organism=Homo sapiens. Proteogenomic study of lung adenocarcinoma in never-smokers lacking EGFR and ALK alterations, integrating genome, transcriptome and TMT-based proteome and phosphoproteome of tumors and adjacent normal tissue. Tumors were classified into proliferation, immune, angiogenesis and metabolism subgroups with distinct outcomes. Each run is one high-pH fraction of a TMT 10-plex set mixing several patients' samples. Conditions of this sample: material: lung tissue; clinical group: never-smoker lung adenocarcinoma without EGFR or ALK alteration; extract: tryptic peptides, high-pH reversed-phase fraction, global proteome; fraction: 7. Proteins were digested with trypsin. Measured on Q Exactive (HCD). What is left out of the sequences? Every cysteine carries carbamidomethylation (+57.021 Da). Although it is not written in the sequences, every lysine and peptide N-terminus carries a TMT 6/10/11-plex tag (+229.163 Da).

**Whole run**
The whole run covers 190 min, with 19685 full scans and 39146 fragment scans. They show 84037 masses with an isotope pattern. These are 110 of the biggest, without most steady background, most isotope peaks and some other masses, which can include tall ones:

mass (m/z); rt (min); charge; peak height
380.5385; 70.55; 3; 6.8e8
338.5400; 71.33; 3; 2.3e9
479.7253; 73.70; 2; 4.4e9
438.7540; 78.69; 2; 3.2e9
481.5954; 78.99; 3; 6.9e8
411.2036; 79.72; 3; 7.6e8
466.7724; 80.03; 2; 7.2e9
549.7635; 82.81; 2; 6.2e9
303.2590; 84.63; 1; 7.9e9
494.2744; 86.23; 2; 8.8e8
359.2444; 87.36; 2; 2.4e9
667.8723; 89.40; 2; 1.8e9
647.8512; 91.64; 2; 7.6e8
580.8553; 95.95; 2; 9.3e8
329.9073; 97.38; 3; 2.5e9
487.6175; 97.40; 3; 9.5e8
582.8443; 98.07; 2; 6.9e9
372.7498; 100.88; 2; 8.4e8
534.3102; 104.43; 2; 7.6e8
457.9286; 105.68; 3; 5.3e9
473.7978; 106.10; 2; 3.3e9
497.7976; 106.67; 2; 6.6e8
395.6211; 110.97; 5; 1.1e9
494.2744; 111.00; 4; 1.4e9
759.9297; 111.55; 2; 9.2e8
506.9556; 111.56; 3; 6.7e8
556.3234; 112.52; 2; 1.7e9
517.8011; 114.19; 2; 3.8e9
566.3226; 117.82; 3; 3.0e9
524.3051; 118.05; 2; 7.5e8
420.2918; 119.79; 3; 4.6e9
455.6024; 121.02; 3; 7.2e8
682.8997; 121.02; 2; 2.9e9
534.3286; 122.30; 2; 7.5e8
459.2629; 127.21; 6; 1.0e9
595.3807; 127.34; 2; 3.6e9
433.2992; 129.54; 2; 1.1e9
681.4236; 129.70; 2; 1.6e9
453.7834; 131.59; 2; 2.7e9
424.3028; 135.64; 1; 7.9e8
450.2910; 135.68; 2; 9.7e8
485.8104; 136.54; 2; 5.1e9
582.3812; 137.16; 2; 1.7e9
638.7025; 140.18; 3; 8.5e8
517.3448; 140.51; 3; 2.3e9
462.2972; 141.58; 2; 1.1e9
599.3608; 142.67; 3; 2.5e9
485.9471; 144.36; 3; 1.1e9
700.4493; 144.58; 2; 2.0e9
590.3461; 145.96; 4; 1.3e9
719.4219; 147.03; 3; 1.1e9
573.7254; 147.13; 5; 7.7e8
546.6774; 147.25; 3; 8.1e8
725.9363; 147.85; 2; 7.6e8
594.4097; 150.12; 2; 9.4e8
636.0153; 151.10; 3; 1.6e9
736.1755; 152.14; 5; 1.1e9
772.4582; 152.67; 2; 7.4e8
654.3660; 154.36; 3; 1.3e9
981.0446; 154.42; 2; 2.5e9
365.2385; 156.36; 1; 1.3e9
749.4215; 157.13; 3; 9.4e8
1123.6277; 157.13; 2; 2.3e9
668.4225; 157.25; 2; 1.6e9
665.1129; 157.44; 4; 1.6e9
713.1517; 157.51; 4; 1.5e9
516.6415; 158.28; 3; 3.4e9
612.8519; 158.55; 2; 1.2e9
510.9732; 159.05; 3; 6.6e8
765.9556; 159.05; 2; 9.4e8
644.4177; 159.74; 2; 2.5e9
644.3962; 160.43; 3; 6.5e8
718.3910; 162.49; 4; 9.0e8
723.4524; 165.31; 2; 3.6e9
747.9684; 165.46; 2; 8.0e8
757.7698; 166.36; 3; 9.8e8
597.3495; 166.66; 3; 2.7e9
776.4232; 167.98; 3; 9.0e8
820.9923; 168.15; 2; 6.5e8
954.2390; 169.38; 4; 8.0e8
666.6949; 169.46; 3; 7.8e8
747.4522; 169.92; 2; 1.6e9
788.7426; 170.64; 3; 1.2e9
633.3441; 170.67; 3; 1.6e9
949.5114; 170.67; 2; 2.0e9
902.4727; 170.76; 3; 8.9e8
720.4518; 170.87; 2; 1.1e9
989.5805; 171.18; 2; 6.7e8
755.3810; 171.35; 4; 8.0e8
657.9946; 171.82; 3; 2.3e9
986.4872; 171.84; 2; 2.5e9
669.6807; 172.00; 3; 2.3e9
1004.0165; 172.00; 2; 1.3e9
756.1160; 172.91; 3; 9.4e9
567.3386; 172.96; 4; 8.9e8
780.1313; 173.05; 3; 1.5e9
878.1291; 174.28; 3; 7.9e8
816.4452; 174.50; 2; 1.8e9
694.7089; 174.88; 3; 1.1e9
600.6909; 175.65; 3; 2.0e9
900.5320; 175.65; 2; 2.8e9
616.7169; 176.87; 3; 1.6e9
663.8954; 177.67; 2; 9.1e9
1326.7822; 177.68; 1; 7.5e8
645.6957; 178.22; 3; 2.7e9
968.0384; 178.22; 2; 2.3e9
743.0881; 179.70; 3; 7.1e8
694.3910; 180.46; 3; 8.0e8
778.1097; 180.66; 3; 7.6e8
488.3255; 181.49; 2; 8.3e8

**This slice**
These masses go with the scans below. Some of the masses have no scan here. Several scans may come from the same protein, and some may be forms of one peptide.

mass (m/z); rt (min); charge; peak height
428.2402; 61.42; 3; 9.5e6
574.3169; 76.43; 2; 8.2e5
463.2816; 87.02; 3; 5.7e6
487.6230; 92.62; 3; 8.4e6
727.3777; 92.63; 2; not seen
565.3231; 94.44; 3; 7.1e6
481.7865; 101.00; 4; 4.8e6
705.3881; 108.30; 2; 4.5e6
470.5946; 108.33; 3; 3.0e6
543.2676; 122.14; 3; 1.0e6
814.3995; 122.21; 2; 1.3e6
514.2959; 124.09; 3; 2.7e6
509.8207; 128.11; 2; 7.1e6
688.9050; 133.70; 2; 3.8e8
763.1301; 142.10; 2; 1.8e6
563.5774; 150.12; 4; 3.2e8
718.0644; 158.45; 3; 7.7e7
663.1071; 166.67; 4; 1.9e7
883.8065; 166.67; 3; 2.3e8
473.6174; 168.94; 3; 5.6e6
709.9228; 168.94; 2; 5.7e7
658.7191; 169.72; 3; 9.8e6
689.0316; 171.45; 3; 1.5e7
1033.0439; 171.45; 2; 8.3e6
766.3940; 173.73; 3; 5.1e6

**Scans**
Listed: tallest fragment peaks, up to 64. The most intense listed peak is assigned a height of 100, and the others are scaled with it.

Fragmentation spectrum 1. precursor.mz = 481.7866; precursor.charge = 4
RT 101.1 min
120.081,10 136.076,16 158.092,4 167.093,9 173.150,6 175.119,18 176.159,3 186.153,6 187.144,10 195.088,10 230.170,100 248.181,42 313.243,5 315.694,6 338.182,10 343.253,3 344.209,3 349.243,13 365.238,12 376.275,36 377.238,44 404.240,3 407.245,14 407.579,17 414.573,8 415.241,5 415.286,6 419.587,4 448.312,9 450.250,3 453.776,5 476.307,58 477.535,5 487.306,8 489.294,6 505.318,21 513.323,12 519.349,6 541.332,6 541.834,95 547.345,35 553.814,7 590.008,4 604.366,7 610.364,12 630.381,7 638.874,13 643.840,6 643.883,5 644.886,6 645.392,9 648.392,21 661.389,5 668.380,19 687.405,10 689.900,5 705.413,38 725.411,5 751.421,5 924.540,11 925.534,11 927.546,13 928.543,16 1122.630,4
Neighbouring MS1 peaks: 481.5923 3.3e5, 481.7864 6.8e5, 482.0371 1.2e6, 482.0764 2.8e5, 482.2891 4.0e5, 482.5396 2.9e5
Candidate: FVATGHGKYEK
Posterior probability: 0.99
Protein: Lymphocyte-specific protein 1 (LSP1, P33241)
Assigned peaks: 230.170 cleaved tag | 541.834 y5++ | 476.307 b2 | 377.238 b1 | 705.413 b5 | 376.275 y1 | 547.345 b3 | 505.318 y2 | 648.392 b4 | 668.380 y3 | 407.579 y6+++ isotope | 136.076 Imm-Y | 407.245 y6+++ | 638.874 y7++ | 349.243 a1 | 513.323 y4++ | 610.364 y6++ | 195.088 int. GH | 120.081 Imm-F | 687.405 b5-H2O | 167.093 int. GH-CO | 448.312 a2 | 487.306 y2-H2O | 630.381 b4-H2O | 415.286 int. GK | 519.349 a3 | 477.535 parent-NH3++++ | 419.587 b8+++ | 450.250 b7++

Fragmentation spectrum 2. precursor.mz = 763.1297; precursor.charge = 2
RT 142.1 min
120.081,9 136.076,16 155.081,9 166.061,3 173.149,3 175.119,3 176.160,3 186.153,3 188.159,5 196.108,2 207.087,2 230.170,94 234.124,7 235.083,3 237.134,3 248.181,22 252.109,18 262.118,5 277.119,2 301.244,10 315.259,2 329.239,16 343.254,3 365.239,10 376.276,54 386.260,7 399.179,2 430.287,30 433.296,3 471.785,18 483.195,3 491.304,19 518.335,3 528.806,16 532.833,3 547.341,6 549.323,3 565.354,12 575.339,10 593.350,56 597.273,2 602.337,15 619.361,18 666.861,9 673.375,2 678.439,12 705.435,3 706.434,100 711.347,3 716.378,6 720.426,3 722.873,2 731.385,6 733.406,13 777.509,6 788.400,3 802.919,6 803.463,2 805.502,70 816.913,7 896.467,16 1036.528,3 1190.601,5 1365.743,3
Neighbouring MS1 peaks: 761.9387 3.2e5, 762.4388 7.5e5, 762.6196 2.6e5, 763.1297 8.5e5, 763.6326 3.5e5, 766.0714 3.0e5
Candidate: no peptide assigned

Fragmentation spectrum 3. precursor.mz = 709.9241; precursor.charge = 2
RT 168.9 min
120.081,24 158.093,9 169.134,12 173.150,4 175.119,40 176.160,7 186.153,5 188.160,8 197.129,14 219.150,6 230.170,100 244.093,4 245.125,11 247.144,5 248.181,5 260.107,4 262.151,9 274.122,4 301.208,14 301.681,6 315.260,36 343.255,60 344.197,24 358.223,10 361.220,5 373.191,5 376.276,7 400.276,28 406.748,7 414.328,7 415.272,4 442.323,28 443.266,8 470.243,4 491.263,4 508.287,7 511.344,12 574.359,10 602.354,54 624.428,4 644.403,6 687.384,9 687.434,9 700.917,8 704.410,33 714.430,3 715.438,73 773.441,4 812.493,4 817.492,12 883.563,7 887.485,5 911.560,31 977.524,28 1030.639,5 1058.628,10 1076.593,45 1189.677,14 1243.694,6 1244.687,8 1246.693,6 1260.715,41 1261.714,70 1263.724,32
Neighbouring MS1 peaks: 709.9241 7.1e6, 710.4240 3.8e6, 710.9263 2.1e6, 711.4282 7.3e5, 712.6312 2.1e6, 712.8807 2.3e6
Candidate: LVCLPVFVSR
Posterior probability: 0.99
Protein: Ester hydrolase C11orf54 (C11orf54, Q9H0W9)
Assigned peaks: 230.170 cleaved tag | 715.438 b4 | 343.255 b1 | 602.354 b3 | 1076.593 y9 | 175.119 y1 | 315.260 a1 | 704.410 y6 | 911.560 b6 | 442.323 b2 | 977.524 y8 | 344.197 y3-NH3 | 120.081 Imm-F | 197.129 int. PV | 169.134 int. PV-CO | 817.492 y7 | 245.125 y2-NH3 | 574.359 a3 | 1058.628 b7 | 158.093 y1-NH3 | 687.384 y6-NH3 | 262.151 y2 | 700.917 parent-H2O++ | 443.266 int. PVFV | 883.563 a6 | 508.287 y4 | 414.328 a2 | 219.150 int. VF-CO | 373.191 int. VCL | 1030.639 a7 | 247.144 int. VF | 361.220 y3 | 491.263 y4-NH3 | 260.107 int. VC | 812.493 b5 | 470.243 int. VCLP | 274.122 int. CL

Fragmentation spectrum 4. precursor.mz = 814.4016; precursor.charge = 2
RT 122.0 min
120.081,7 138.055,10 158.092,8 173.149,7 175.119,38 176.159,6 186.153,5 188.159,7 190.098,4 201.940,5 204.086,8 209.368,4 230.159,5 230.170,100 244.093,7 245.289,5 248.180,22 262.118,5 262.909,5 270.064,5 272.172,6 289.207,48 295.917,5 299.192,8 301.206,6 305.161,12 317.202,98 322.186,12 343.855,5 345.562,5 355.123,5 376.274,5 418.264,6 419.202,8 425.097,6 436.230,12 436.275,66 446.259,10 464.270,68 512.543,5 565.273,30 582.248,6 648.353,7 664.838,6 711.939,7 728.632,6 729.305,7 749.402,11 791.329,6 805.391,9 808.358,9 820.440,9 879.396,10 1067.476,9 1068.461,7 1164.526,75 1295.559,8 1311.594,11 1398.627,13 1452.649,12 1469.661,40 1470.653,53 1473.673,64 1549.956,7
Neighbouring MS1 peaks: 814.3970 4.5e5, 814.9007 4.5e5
Candidate: SFPSTANEENFR
Posterior probability: 0.99
Protein: Tensin-1 (TNS1, Q9HBL0)
Assigned peaks: 230.170 cleaved tag | 317.202 b1 | 1164.526 y10 | 464.270 b2 | 436.275 a2 | 289.207 a1 | 175.119 y1 | 565.273 y4 | 436.230 y3 | 322.186 y2 | 305.161 y2-NH3 | 1311.594 y11 | 749.402 b5 | 879.396 y7 | 446.259 b2-H2O | 805.391 parent-H2O++ | 820.440 b6 | 808.358 y6 | 1067.476 y9 | 419.202 y3-NH3 | 158.092 y1-NH3 | 120.081 Imm-F | 244.093 int. NE | 648.353 b4 | 791.329 y6-NH3 | 262.118 int. NF

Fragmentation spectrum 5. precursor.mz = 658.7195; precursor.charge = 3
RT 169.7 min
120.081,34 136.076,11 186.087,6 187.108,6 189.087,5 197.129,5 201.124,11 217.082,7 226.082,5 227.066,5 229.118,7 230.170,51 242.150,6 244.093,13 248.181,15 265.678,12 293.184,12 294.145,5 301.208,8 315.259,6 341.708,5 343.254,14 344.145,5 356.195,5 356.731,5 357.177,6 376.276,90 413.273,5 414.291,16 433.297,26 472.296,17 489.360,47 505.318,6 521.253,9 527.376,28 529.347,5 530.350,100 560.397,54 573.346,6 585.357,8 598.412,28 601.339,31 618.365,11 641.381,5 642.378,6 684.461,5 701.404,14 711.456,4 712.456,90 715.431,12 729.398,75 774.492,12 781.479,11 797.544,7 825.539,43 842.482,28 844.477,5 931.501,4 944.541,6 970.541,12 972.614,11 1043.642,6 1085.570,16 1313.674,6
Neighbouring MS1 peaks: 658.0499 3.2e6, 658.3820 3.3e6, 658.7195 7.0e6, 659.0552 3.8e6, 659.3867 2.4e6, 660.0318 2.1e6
Candidate: ALLANLFASEGQPGK
Posterior probability: 0.99
Protein: Ester hydrolase C11orf54 (C11orf54, Q9H0W9)
Assigned peaks: 530.350 y3 | 712.456 b5 | 376.276 y1 | 230.170 cleaved tag | 825.539 b6 | 120.081 Imm-F | 598.412 b4 | 527.376 b3 | 433.297 y2 | 414.291 b2 | 265.678 y3++ | 715.431 y5 | 972.614 b7 | 301.208 b1 | 217.082 int. SE | 797.544 a6 | 186.087 int. AN | 1043.642 b8 | 684.461 a5 | 844.477 y6 | 641.381 y4-NH3 | 189.087 int. SE-CO | 931.501 y7

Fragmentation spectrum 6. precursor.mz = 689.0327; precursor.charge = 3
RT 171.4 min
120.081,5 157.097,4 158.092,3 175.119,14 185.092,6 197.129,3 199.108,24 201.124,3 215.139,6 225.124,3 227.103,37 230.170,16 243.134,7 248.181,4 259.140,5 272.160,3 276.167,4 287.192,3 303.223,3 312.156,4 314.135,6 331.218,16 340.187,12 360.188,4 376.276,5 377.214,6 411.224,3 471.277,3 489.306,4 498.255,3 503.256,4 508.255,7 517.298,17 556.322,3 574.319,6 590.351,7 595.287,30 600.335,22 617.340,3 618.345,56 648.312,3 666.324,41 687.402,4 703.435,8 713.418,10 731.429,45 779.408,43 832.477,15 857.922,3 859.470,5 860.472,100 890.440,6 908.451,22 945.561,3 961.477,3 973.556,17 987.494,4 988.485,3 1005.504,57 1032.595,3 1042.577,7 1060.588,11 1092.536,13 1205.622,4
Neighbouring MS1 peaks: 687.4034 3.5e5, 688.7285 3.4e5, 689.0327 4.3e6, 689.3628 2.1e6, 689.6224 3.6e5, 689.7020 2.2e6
Candidate: TWTLELSPELASMTTR
Posterior probability: 0.99
Protein: Nuclear pore complex protein Nup205 (NUP205, Q92621)
Assigned peaks: 860.472 b5 | 1005.504 y9 | 618.345 b3 | 731.429 b4 | 779.408 y7 | 666.324 y6 | 227.103 int. PE | 595.287 y5 | 199.108 int. PE-CO | 908.451 y8 | 600.335 b3-H2O | 973.556 b6 | 517.298 b2 | 331.218 b1 | 230.170 cleaved tag | 832.477 a5 | 175.119 y1 | 1092.536 y10 | 340.187 int. PEL | 1060.588 b7 | 713.418 b4-H2O | 703.435 a4 | 590.351 a3 | 508.255 y4 | 1042.577 b7-H2O | 243.134 int. LE | 185.092 int. SP | 215.139 int. TL | 314.135 int. SPE | 890.440 y8-H2O | 377.214 y3 | 259.140 y2-NH3 | 157.097 int. SP-CO | 987.494 y9-H2O | 360.188 y3-NH3 | 276.167 y2 | 503.256 y9++ | 1205.622 y11 | 489.306 a2 | 303.223 a1 | 158.092 y1-NH3 | 945.561 a6 | 201.124 int. LS | 197.129 int. TL-H2O | 1032.595 a7 | 411.224 int. PELA | 225.124 int. LE-H2O | 648.312 y6-H2O | 498.255 int. PELAS | 988.485 y9-NH3 | 272.160 int. LAS

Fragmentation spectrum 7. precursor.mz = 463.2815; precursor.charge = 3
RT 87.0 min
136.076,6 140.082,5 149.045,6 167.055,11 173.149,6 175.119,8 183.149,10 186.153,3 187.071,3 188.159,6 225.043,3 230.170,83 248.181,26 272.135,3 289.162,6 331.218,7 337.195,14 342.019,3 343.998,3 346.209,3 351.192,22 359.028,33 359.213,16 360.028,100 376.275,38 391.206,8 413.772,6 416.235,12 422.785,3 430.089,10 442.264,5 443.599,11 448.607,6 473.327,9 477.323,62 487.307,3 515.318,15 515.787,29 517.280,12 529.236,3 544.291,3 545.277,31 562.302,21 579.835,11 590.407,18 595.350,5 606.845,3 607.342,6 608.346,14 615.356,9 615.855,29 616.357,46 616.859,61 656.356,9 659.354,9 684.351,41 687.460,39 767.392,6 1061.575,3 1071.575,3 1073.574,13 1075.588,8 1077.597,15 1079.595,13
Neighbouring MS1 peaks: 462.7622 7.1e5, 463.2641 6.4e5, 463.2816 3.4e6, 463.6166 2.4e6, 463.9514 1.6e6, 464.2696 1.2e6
Candidate: EGERPLTK
Posterior probability: 0.99
Protein: Endoplasmic reticulum chaperone BiP (HSPA5, P11021)
Assigned peaks: 230.170 cleaved tag | 477.323 y2 | 684.351 b4-NH3 | 687.460 y4 | 376.275 y1 | 545.277 b3 | 351.192 b4++ | 590.407 y3 | 359.213 b1 | 515.318 y7++ | 416.235 b2 | 517.280 a3 | 391.206 b5-NH3++ | 331.218 a1 | 413.772 y5-NH3++

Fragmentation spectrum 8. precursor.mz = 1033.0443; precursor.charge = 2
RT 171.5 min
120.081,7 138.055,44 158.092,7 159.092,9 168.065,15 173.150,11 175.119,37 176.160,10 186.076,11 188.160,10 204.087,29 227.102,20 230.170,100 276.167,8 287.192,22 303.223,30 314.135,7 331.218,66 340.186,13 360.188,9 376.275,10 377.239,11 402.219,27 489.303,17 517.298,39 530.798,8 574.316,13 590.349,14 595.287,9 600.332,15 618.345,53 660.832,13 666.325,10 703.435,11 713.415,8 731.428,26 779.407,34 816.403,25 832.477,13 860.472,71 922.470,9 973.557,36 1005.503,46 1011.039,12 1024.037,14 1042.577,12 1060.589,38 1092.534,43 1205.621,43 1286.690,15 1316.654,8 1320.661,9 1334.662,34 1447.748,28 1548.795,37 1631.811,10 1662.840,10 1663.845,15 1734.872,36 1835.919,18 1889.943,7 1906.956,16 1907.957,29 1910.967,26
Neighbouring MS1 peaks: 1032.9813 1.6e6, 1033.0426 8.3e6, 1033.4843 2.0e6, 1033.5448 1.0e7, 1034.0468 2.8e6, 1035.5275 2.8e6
The same neutral mass as scan 6, in a different charge state and at about the same time. Recurring here: that scan's y1, y2, y5, y6, y7, y9, y10 and y11.
Candidate: TWTLELSPELASMTTR
Posterior probability: 0.99
Protein: Nuclear pore complex protein Nup205 (NUP205, Q92621)
Assigned peaks: 230.170 cleaved tag | 860.472 b5 | 331.218 b1 | 618.345 b3 | 1005.503 y9 | 1092.534 y10 | 1205.621 y11 | 517.298 b2 | 1060.589 b7 | 175.119 y1 | 1548.795 y14 | 1734.872 y15 | 973.557 b6 | 779.407 y7 | 1334.662 y12 | 303.223 a1 | 1447.748 y13 | 731.428 b4 | 227.102 int. PE | 489.303 a2 | 1286.690 b9 | 600.332 b3-H2O | 1024.037 parent-H2O++ | 590.349 a3 | 340.186 int. PEL | 832.477 a5 | 1042.577 b7-H2O | 703.435 a4 | 666.325 y6 | 159.092 Imm-W | 360.188 y3-NH3 | 595.287 y5 | 276.167 y2 | 713.415 b4-H2O | 1316.654 y12-H2O | 158.092 y1-NH3 | 314.135 int. SPE

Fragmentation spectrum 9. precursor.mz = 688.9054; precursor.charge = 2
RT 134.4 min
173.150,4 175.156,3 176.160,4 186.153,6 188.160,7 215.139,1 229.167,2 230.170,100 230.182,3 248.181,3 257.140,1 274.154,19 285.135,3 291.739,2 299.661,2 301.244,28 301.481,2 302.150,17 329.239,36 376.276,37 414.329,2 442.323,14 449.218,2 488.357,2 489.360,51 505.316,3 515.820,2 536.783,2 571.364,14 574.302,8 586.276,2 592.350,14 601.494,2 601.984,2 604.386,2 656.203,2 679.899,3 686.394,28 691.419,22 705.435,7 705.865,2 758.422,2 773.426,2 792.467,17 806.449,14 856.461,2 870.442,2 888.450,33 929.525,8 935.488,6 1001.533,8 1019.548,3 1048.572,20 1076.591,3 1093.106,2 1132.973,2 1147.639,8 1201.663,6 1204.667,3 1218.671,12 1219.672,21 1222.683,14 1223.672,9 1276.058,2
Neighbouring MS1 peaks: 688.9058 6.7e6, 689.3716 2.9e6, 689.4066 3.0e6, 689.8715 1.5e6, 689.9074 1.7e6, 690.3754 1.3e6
Candidate: VLEDSDLK
Posterior probability: 0.99
Protein: Endoplasmic reticulum chaperone BiP (HSPA5, P11021)
Assigned peaks: 230.170 cleaved tag | 489.360 y2 | 376.276 y1 | 329.239 b1 | 888.450 b6 | 301.244 a1 | 686.394 b4 | 691.419 y4 | 1048.572 y7 | 571.364 b3 | 442.323 b2 | 806.449 y5 | 1001.533 b7 | 935.488 y6 | 679.899 parent-H2O++ | 870.442 b6-H2O | 604.386 y3 | 773.426 b5 | 414.329 a2

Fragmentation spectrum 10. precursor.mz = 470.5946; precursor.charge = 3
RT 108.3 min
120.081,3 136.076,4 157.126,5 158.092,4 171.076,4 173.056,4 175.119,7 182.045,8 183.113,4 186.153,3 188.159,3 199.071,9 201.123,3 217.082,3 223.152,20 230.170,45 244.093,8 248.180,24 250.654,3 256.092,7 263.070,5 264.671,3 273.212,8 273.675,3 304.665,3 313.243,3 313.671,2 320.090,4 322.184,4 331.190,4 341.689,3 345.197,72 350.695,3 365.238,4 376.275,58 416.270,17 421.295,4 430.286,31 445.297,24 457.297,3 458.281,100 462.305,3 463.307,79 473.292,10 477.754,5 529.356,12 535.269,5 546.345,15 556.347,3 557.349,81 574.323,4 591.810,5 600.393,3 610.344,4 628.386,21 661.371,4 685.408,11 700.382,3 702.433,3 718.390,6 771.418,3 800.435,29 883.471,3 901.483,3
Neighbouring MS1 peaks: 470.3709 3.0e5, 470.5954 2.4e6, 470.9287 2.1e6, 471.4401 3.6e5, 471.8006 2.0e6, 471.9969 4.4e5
Candidate: DIVAGDM(ox)SK
Posterior probability: 0.99
Protein: Lymphocyte-specific protein 1 (LSP1, P33241)
Assigned peaks: 458.281 b2 | 557.349 b3 | 463.307 y2 | 345.197 b1 | 376.275 y1 | 230.170 cleaved tag | 430.286 a2 | 800.435 b6 | 445.297 y2-H2O | 628.386 b4 | 223.152 y2-H2O++ | 546.345 y3-CH4SO | 529.356 a3 | 685.408 b5 | 244.093 int. AGD | 718.390 y5-CH4SO | 263.070 int. DM(ox) | 610.344 y3 | 320.090 int. GDM(ox) | 661.371 y4-CH4SO | 173.056 int. GD | 883.471 b7-CH4SO | 600.393 a4

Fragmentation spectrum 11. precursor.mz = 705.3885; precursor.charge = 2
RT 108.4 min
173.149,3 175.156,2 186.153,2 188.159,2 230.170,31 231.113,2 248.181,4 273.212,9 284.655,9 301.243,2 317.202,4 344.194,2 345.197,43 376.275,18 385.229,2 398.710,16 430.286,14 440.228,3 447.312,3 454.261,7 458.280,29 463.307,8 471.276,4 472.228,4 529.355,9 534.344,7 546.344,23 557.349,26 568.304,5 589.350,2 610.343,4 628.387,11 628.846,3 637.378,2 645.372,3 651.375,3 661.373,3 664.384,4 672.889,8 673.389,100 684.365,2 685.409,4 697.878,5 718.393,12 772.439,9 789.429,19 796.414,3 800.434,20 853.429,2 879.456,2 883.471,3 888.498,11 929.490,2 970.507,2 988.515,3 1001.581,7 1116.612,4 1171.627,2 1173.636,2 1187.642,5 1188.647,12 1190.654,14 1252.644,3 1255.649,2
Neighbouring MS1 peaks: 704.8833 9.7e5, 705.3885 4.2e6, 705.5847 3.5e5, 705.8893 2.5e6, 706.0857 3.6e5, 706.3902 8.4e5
The same neutral mass as scan 10, at another charge and at about the same time. The peaks in common include that scan's b2, b3, b4, b5, b6, y1, y2 and y3.
Candidate: DIVAGDM(ox)SK
Posterior probability: 0.99
Protein: Lymphocyte-specific protein 1 (LSP1, P33241)
Assigned peaks: 673.389 parent-CH4SO++ | 345.197 b1 | 230.170 cleaved tag | 458.280 b2 | 557.349 b3 | 546.344 y3-CH4SO | 800.434 b6 | 789.429 y6-CH4SO | 376.275 y1 | 430.286 a2 | 718.393 y5-CH4SO | 888.498 y7-CH4SO | 628.387 b4 | 772.439 a6 | 529.355 a3 | 463.307 y2 | 1001.581 y8-CH4SO | 685.409 b5 | 610.343 y3 | 317.202 a1 | 661.373 y4-CH4SO | 883.471 b7-CH4SO | 853.429 y6 | 970.507 b8-CH4SO

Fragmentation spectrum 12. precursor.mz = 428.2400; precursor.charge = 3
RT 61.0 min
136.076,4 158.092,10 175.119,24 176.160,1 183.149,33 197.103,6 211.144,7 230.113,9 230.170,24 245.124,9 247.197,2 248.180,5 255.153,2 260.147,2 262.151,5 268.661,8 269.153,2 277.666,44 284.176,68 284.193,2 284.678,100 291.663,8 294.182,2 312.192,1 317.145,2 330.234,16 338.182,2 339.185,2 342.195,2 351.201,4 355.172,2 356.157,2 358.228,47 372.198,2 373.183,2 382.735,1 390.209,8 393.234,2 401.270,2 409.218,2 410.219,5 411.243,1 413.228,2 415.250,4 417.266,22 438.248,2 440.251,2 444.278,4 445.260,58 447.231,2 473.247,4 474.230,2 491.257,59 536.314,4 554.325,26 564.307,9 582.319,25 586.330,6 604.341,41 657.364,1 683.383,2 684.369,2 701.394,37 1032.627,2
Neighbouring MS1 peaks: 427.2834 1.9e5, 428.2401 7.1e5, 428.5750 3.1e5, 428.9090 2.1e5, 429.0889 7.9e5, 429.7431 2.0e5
Candidate: QSHPLTQSR
Posterior probability: 0.99
Protein: Tensin-1 (TNS1, Q9HBL0)
Assigned peaks: 491.257 y4 | 445.260 b2 | 358.228 b1 | 604.341 y5 | 701.394 y6 | 183.149 int. PL-CO | 554.325 a3 | 582.319 b3 | 230.170 cleaved tag | 175.119 y1 | 417.266 a2 | 330.234 a1 | 158.092 y1-NH3 | 230.113 int. TQ | 564.307 b3-H2O | 245.124 y2-NH3 | 291.663 b3++ | 390.209 y3 | 211.144 int. PL | 586.330 y5-H2O | 262.151 y2 | 351.201 y6++ | 473.247 y4-H2O | 474.230 y4-NH3 | 373.183 y3-NH3 | 684.369 y6-NH3 | 683.383 y6-H2O | 342.195 y6-H2O++ | 317.145 int. TQS | 438.248 b6-H2O++ | 372.198 y3-H2O | 294.182 int. PLT-H2O | 440.251 int. PLTQ | 312.192 int. PLT

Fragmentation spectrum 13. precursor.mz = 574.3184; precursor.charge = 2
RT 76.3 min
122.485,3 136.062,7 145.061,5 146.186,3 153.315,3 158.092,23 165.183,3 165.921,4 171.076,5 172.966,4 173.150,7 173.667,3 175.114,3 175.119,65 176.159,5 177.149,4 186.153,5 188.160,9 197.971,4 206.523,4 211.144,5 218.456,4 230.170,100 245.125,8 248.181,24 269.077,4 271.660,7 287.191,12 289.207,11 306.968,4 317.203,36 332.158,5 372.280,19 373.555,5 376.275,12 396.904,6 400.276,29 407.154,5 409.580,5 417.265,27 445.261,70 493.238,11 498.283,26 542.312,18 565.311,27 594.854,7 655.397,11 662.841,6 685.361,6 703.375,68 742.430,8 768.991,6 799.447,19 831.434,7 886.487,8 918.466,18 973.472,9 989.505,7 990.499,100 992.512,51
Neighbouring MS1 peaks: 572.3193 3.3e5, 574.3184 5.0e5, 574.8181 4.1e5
Candidate: SQPLSGSSR
Posterior probability: 0.99
Protein: Tensin-1 (TNS1, Q9HBL0)
Assigned peaks: 230.170 cleaved tag | 445.261 b2 | 703.375 y7 | 175.119 y1 | 317.203 b1 | 417.265 a2 | 565.311 parent-H2O++ | 158.092 y1-NH3 | 799.447 b6 | 542.312 b3 | 655.397 b4 | 289.207 a1 | 493.238 y5 | 245.125 y2-NH3 | 742.430 b5 | 886.487 b7 | 831.434 y8 | 685.361 y7-H2O | 332.158 y3-NH3 | 211.144 int. PL | 145.061 int. SG

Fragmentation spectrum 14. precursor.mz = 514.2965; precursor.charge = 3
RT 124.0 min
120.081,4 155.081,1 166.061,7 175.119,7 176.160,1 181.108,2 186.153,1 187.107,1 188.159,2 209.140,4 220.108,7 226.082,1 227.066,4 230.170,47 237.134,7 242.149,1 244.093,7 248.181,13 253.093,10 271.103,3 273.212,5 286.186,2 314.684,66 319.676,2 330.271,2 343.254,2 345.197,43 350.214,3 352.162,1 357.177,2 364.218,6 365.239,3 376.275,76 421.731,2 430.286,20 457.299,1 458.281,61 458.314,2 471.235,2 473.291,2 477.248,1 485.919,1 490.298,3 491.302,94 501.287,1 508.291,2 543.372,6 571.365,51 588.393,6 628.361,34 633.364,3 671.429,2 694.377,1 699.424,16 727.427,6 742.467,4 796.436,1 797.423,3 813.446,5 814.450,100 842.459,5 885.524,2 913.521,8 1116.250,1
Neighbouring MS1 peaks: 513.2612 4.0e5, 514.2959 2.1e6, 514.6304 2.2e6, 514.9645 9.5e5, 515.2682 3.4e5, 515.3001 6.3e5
Candidate: DILQDVHDK
Posterior probability: 0.99
Protein: Nuclear pore complex protein Nup205 (NUP205, Q92621)
Assigned peaks: 814.450 b5 | 491.302 y2 | 376.275 y1 | 314.684 y3++ | 458.281 b2 | 571.365 b3 | 230.170 cleaved tag | 345.197 b1 | 628.361 y3 | 430.286 a2 | 699.424 b4 | 253.093 int. HD | 913.521 b6 | 237.134 int. VH | 244.093 int. QD | 727.427 y4 | 543.372 a3 | 364.218 y4++ | 842.459 y5 | 209.140 int. VH-CO | 797.423 b5-NH3 | 671.429 a4 | 357.177 int. LQD | 885.524 a6 | 473.291 y2-H2O | 421.731 y5++ | 508.291 parent-H2O+++ | 352.162 int. DVH | 477.248 y6-NH3++ | 796.436 b5-H2O | 242.149 int. LQ

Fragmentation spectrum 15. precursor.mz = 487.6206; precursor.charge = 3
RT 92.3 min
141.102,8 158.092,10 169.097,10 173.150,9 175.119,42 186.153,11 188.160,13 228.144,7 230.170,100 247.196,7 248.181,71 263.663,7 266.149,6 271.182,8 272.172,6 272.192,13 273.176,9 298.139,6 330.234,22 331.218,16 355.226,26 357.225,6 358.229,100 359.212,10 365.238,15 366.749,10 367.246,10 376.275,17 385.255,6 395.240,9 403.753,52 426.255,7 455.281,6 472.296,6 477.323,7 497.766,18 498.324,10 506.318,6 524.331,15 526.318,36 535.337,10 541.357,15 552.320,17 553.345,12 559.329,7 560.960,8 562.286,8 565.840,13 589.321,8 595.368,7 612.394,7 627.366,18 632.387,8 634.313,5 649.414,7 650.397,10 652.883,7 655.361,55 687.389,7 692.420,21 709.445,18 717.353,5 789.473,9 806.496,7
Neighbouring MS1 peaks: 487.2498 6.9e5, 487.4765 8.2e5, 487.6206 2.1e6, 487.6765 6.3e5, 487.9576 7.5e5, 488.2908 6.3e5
Candidate: QPAEPPAPLRR
Posterior probability: 0.99
Protein: Tensin-1 (TNS1, Q9HBL0)
Assigned peaks: 230.170 cleaved tag | 358.229 b1 | 655.361 b4 | 403.753 y7++ | 175.119 y1 | 526.318 b3 | 355.226 y6++ | 330.234 a1 | 692.420 y6-NH3 | 709.445 y6 | 627.366 a4 | 552.320 y10++ | 331.218 y2 | 541.357 y4 | 524.331 y4-NH3 | 498.324 a3 | 169.097 int. PA | 535.337 int. PAPLR | 158.092 y1-NH3 | 367.246 int. PLR | 395.240 y7-NH3++ | 789.473 y7-NH3 | 632.387 int. PPAPLR | 271.182 y4++ | 141.102 int. PA-CO | 612.394 y5 | 806.496 y7 | 595.368 y5-NH3 | 298.139 int. PAE | 455.281 b2 | 266.149 int. PPA

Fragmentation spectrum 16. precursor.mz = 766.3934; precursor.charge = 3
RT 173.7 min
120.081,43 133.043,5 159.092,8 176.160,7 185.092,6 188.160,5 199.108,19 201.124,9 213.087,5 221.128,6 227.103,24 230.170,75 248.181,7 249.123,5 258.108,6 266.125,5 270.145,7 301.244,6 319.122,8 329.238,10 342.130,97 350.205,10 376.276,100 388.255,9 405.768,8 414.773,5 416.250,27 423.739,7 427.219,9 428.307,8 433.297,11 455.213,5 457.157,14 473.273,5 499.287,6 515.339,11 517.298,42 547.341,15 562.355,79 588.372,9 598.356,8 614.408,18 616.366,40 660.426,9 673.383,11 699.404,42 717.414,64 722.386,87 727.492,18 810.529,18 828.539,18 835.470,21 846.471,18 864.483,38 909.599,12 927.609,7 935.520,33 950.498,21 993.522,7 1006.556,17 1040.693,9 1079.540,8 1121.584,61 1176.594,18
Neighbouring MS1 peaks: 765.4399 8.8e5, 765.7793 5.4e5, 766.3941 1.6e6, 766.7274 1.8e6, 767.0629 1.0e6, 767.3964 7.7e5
Candidate: WTVTFAADPEDICWK
Posterior probability: 0.99
Protein: Mechanosensitive cation channel TMEM63A (TMEM63A, O94886)
Assigned peaks: 376.276 y1 | 342.130 int. DPE | 722.386 y3 | 562.355 y2 | 230.170 cleaved tag | 717.414 b4 | 1121.584 b8 | 120.081 Imm-F | 517.298 b2 | 699.404 b4-H2O | 616.366 b3 | 864.483 b5 | 935.520 b6 | 416.250 b1 | 227.103 int. PE | 950.498 y5 | 835.470 y4 | 199.108 int. PE-CO | 846.471 b5-H2O | 1176.594 y7 | 1006.556 b7 | 457.157 int. DPED | 201.124 int. TV | 588.372 a3 | 388.255 a1 | 159.092 Imm-W | 598.356 b3-H2O | 1079.540 y6 | 185.092 int. DP-CO | 221.128 int. TF-CO | 258.108 int. AAD | 499.287 b2-H2O | 133.043 Imm-C(cam) | 249.123 int. TF | 213.087 int. DP | 455.213 int. PEDI

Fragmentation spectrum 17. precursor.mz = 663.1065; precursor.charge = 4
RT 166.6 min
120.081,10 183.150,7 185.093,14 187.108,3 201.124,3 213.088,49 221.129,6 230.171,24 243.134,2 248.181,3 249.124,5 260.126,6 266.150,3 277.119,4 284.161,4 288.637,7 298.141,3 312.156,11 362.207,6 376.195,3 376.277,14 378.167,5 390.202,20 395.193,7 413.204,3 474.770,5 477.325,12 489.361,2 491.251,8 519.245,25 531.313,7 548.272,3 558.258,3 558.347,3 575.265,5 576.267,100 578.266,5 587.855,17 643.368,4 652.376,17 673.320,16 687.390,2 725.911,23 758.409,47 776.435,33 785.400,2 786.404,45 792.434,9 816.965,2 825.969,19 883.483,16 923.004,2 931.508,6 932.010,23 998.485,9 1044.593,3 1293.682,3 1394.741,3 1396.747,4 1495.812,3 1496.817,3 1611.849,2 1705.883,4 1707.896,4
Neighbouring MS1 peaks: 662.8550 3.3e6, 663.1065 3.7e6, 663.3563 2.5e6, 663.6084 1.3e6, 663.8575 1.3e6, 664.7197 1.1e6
Candidate: CEGPIPDVTFELLREGETK via the M+1 peak
Posterior probability: 0.99
Protein: Alpha-1B-glycoprotein (A1BG, P04217)
Assigned peaks: 576.267 b3 | 213.088 int. PD | 758.409 a5 | 786.404 b5 | 776.435 y11++ | 519.245 b2 | 230.171 cleaved tag | 932.010 y14++ | 725.911 y10++ | 390.202 b1 | 825.969 y12++ | 587.855 y8++ | 652.376 y9++ | 673.320 b4 | 883.483 y13++ | 376.277 y1 | 185.093 int. PD-CO | 477.325 y2 | 312.156 int. PDV | 120.081 Imm-F | 792.434 y5 | 998.485 b7 | 491.251 a2 | 531.313 y7++ | 221.129 int. TF-CO | 931.508 y6-NH3 | 362.207 a1 | 249.124 int. TF | 474.770 y6++ | 378.167 int. TFE | 277.119 int. FE | 643.368 y9-H2O++ | 413.204 int. PDVT | 548.272 a3 | 558.258 b3-H2O | 1044.593 y7-NH3 | 201.124 int. VT | 816.965 y12-H2O++ | 923.004 y14-H2O++ | 243.134 int. EL

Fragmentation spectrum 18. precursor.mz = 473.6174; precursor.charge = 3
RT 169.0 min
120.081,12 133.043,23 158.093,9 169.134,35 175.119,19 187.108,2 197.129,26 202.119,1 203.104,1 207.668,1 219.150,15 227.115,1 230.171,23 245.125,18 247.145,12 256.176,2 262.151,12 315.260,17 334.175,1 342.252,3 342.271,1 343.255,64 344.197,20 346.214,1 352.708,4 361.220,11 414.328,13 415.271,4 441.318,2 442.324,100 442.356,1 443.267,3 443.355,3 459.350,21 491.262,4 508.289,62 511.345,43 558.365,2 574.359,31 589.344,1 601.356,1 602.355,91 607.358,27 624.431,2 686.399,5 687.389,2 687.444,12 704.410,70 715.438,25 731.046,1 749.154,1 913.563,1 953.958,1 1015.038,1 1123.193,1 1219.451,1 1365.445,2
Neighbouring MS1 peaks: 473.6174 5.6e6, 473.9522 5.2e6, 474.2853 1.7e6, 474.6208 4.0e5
The same neutral mass as scan 3, at another charge and at about the same time. The peaks in common include scan 3's b2, b3, b4, y1, y2, y3, y4 and y6.
Candidate: LVCLPVFVSR
Posterior probability: 0.99
Protein: Ester hydrolase C11orf54 (C11orf54, Q9H0W9)
Assigned peaks: 442.324 b2 | 602.355 b3 | 704.410 y6 | 343.255 b1 | 508.289 y4 | 169.134 int. PV-CO | 574.359 a3 | 607.358 y5 | 197.129 int. PV | 715.438 b4 | 230.171 cleaved tag | 133.043 Imm-C(cam) | 344.197 y3-NH3 | 175.119 y1 | 245.125 y2-NH3 | 315.260 a1 | 219.150 int. VF-CO | 414.328 a2 | 687.444 a4 | 247.145 int. VF | 262.151 y2 | 120.081 Imm-F | 361.220 y3 | 158.093 y1-NH3 | 686.399 y6-H2O | 491.262 y4-NH3 | 352.708 y6++ | 443.267 int. PVFV | 187.108 int. VS | 687.389 y6-NH3 | 334.175 int. FVS | 589.344 y5-H2O | 346.214 int. VFV

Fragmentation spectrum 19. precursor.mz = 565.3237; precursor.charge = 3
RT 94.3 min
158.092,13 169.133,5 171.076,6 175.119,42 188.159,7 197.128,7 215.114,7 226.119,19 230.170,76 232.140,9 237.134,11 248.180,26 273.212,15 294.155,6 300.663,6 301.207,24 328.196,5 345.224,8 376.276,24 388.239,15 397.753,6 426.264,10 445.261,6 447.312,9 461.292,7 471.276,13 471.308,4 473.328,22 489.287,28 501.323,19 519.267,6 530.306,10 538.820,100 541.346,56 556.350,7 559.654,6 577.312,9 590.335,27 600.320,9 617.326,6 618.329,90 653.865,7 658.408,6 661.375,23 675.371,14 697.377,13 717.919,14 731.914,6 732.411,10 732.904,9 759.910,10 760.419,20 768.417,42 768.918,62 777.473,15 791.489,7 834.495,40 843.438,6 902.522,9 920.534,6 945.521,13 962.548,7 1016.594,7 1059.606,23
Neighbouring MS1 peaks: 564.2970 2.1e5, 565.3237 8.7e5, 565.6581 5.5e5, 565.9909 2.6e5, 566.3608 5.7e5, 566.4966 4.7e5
Candidate: ASTEPQGPRPVLGR
Posterior probability: 0.99
Protein: START domain-containing protein 10 (STARD10, Q9Y365)
Assigned peaks: 538.820 y10++ | 618.329 b4 | 230.170 cleaved tag | 541.346 y5 | 175.119 y1 | 834.495 y8-NH3 | 489.287 b3 | 590.335 a4 | 301.207 b1 | 1059.606 y10-NH3 | 760.419 b13++ | 226.119 int. PQ | 388.239 b2 | 777.473 y7-NH3 | 273.212 a1 | 675.371 b11++ | 471.276 b3-H2O | 697.377 y13++ | 158.092 y1-NH3 | 732.411 b12++ isotope | 426.264 y8++ | 530.306 y10-NH3++ | 232.140 y2 | 600.320 b4-H2O | 577.312 b9++ | 345.224 y3 | 197.128 int. PV | 215.114 y2-NH3 | 962.548 y9-NH3 | 653.865 y12++ | 461.292 a3 | 843.438 b6 | 617.326 b10-NH3++ | 731.914 b12++ | 397.753 y7++ | 169.133 int. PV-CO | 328.196 y3-NH3

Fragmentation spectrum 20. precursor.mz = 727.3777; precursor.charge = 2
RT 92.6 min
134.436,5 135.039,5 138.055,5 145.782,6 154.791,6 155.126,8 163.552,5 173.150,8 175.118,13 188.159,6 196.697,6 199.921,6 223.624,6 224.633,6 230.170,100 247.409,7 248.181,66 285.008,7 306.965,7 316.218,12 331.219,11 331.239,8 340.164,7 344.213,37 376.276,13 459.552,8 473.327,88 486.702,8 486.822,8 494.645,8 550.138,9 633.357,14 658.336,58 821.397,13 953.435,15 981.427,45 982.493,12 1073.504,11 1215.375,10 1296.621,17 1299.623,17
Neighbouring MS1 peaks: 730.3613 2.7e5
Candidate: NQGEYCPK
Posterior probability: 0.99
Protein: Probable helicase senataxin (SETX, Q7Z333)
Assigned peaks: 230.170 cleaved tag | 473.327 y2 | 658.336 b4 | 981.427 b6 | 344.213 b1 | 953.435 a6 | 633.357 y3 | 376.276 y1 | 821.397 b5 | 982.493 y6 | 316.218 a1

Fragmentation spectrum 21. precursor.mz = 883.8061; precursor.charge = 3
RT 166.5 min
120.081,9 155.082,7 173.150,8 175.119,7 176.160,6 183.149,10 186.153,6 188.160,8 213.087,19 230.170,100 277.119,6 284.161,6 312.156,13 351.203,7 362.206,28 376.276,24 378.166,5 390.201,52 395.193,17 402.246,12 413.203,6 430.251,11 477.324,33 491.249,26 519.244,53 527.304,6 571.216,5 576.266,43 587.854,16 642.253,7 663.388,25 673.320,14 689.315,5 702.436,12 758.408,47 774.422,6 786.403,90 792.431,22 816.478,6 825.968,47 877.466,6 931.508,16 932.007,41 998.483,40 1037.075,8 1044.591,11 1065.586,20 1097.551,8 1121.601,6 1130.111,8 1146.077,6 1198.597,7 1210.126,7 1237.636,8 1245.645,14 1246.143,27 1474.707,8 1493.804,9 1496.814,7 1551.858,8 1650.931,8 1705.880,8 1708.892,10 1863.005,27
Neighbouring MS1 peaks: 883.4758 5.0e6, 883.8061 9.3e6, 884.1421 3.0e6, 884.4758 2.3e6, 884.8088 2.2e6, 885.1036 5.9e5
Candidate: CEGPIPDVTFELLREGETK via the M+1 peak
Posterior probability: 0.99
Protein: Alpha-1B-glycoprotein (A1BG, P04217)
Assigned peaks: 230.170 cleaved tag | 786.403 b5 | 519.244 b2 | 390.201 b1 | 758.408 a5 | 825.968 y12++ | 576.266 b3 | 932.007 y14++ | 998.483 b7 | 477.324 y2 | 362.206 a1 | 1863.005 y14 | 491.249 a2 | 663.388 y4 | 376.276 y1 | 792.431 y5 | 1065.586 y17++ | 213.087 int. PD | 587.854 y8++ | 931.508 y6-NH3 | 673.320 b4 | 312.156 int. PDV | 1044.591 y7-NH3 | 120.081 Imm-F | 1130.111 y18++ | 1551.858 y11 | 1097.551 b8 | 1474.707 b11 | 1650.931 y12 | 1037.075 y16++ | 1198.597 b9 | 155.082 int. GP | 774.422 y5-H2O | 413.203 int. PDVT | 277.119 int. FE | 877.466 parent-H2O+++ | 1121.601 y18-NH3++ | 689.315 int. PDVTFE | 378.166 int. TFE

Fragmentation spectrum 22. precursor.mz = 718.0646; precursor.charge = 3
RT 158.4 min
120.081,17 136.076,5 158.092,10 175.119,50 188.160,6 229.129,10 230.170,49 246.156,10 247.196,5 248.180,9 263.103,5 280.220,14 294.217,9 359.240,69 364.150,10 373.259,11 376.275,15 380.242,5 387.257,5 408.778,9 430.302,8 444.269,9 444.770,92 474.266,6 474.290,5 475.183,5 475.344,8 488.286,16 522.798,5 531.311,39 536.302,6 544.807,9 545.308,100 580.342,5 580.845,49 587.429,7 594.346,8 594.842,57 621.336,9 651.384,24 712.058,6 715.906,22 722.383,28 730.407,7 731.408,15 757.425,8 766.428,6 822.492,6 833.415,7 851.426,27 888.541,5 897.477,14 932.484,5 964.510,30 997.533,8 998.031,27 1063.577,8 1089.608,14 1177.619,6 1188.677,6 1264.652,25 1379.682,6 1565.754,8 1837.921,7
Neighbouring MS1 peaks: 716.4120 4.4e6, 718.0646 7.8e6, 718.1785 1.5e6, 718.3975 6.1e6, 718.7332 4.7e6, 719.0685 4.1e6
Candidate: KWDSNVIETFDIAR
Posterior probability: 0.99
Protein: START domain-containing protein 10 (STARD10, Q9Y365)
Assigned peaks: 545.308 b5++ | 444.770 b3++ | 359.240 y3 | 594.842 b6++ | 175.119 y1 | 230.170 cleaved tag | 964.510 y8 | 722.383 y6 | 851.426 y7 | 1264.652 y11 | 651.384 b7++ | 715.906 b8++ | 120.081 Imm-F | 488.286 b4++ | 1089.608 b5 | 897.477 b11++ | 364.150 int. TFD | 246.156 y2 | 229.129 y2-NH3 | 158.092 y1-NH3 | 621.336 y5 | 294.217 b1++ | 1565.754 y13 | 757.425 b9-H2O++ | 1063.577 y9 | 833.415 y7-H2O | 587.429 b1 | 474.266 y4 | 1188.677 b6 | 1177.619 y10 | 1379.682 y12 | 536.302 b5-H2O++ | 766.428 b9++ | 712.058 parent-H2O+++ | 387.257 b2++ | 888.541 b3 | 263.103 int. FD

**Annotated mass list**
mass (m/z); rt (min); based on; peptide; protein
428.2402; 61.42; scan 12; QSHPLTQSR; TNS1
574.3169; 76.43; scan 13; SQPLSGSSR; TNS1
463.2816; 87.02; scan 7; EGERPLTK; HSPA5
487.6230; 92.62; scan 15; QPAEPPAPLRR; TNS1
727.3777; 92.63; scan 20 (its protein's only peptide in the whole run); NQGEYCPK; SETX (rests on one peptide)
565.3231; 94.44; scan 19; ASTEPQGPRPVLGR; STARD10
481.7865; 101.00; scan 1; FVATGHGKYEK; LSP1
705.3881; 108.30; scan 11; DIVAGDM(ox)SK; LSP1
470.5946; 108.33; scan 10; DIVAGDM(ox)SK; LSP1
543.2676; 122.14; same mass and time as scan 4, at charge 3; SFPSTANEENFR; TNS1
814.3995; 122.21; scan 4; SFPSTANEENFR; TNS1
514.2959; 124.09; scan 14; DILQDVHDK; NUP205
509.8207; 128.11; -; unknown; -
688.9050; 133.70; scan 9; VLEDSDLK; HSPA5
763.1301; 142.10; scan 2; unknown; -
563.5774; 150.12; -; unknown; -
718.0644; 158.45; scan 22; KWDSNVIETFDIAR; STARD10
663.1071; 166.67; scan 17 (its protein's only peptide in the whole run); CEGPIPDVTFELLREGETK via the M+1 peak; A1BG (rests on one peptide)
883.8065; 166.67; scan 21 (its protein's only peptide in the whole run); CEGPIPDVTFELLREGETK via the M+1 peak; A1BG (rests on one peptide)
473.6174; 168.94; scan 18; LVCLPVFVSR; C11orf54
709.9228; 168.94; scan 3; LVCLPVFVSR; C11orf54
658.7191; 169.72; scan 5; ALLANLFASEGQPGK; C11orf54
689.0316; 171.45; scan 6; TWTLELSPELASMTTR; NUP205
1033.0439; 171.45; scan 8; TWTLELSPELASMTTR; NUP205
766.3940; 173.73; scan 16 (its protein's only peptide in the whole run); WTVTFAADPEDICWK; TMEM63A (rests on one peptide)

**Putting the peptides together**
- Scans 1, 10 and 11: 2 peptides of Lymphocyte-specific protein 1 (LSP1, P33241). These scans cover residues 285-293 and 320-330 of its 339 residues.
- Scans 3, 5 and 18: 2 peptides of Ester hydrolase C11orf54 (C11orf54, Q9H0W9). These scans cover residues 155-169 and 247-256 of its 315 residues.
- Scans 4, 12, 13 and 15: 4 peptides of Tensin-1 (TNS1, Q9HBL0). These scans cover residues 151-162, 871-888 and 1010-1020 of its 1839 residues.
- Scans 6, 8 and 14: 2 peptides of Nuclear pore complex protein Nup205 (NUP205, Q92621). These scans cover residues 157-172 and 1313-1321 of its 2012 residues.
- Scans 7 and 9: 2 peptides of Endoplasmic reticulum chaperone BiP (HSPA5, P11021). These scans cover residues 345-352 and 467-474 of its 654 residues.
- Scans 19 and 22: 2 peptides of START domain-containing protein 10 (STARD10, Q9Y365). These scans cover residues 6-19 and 94-107 of its 291 residues.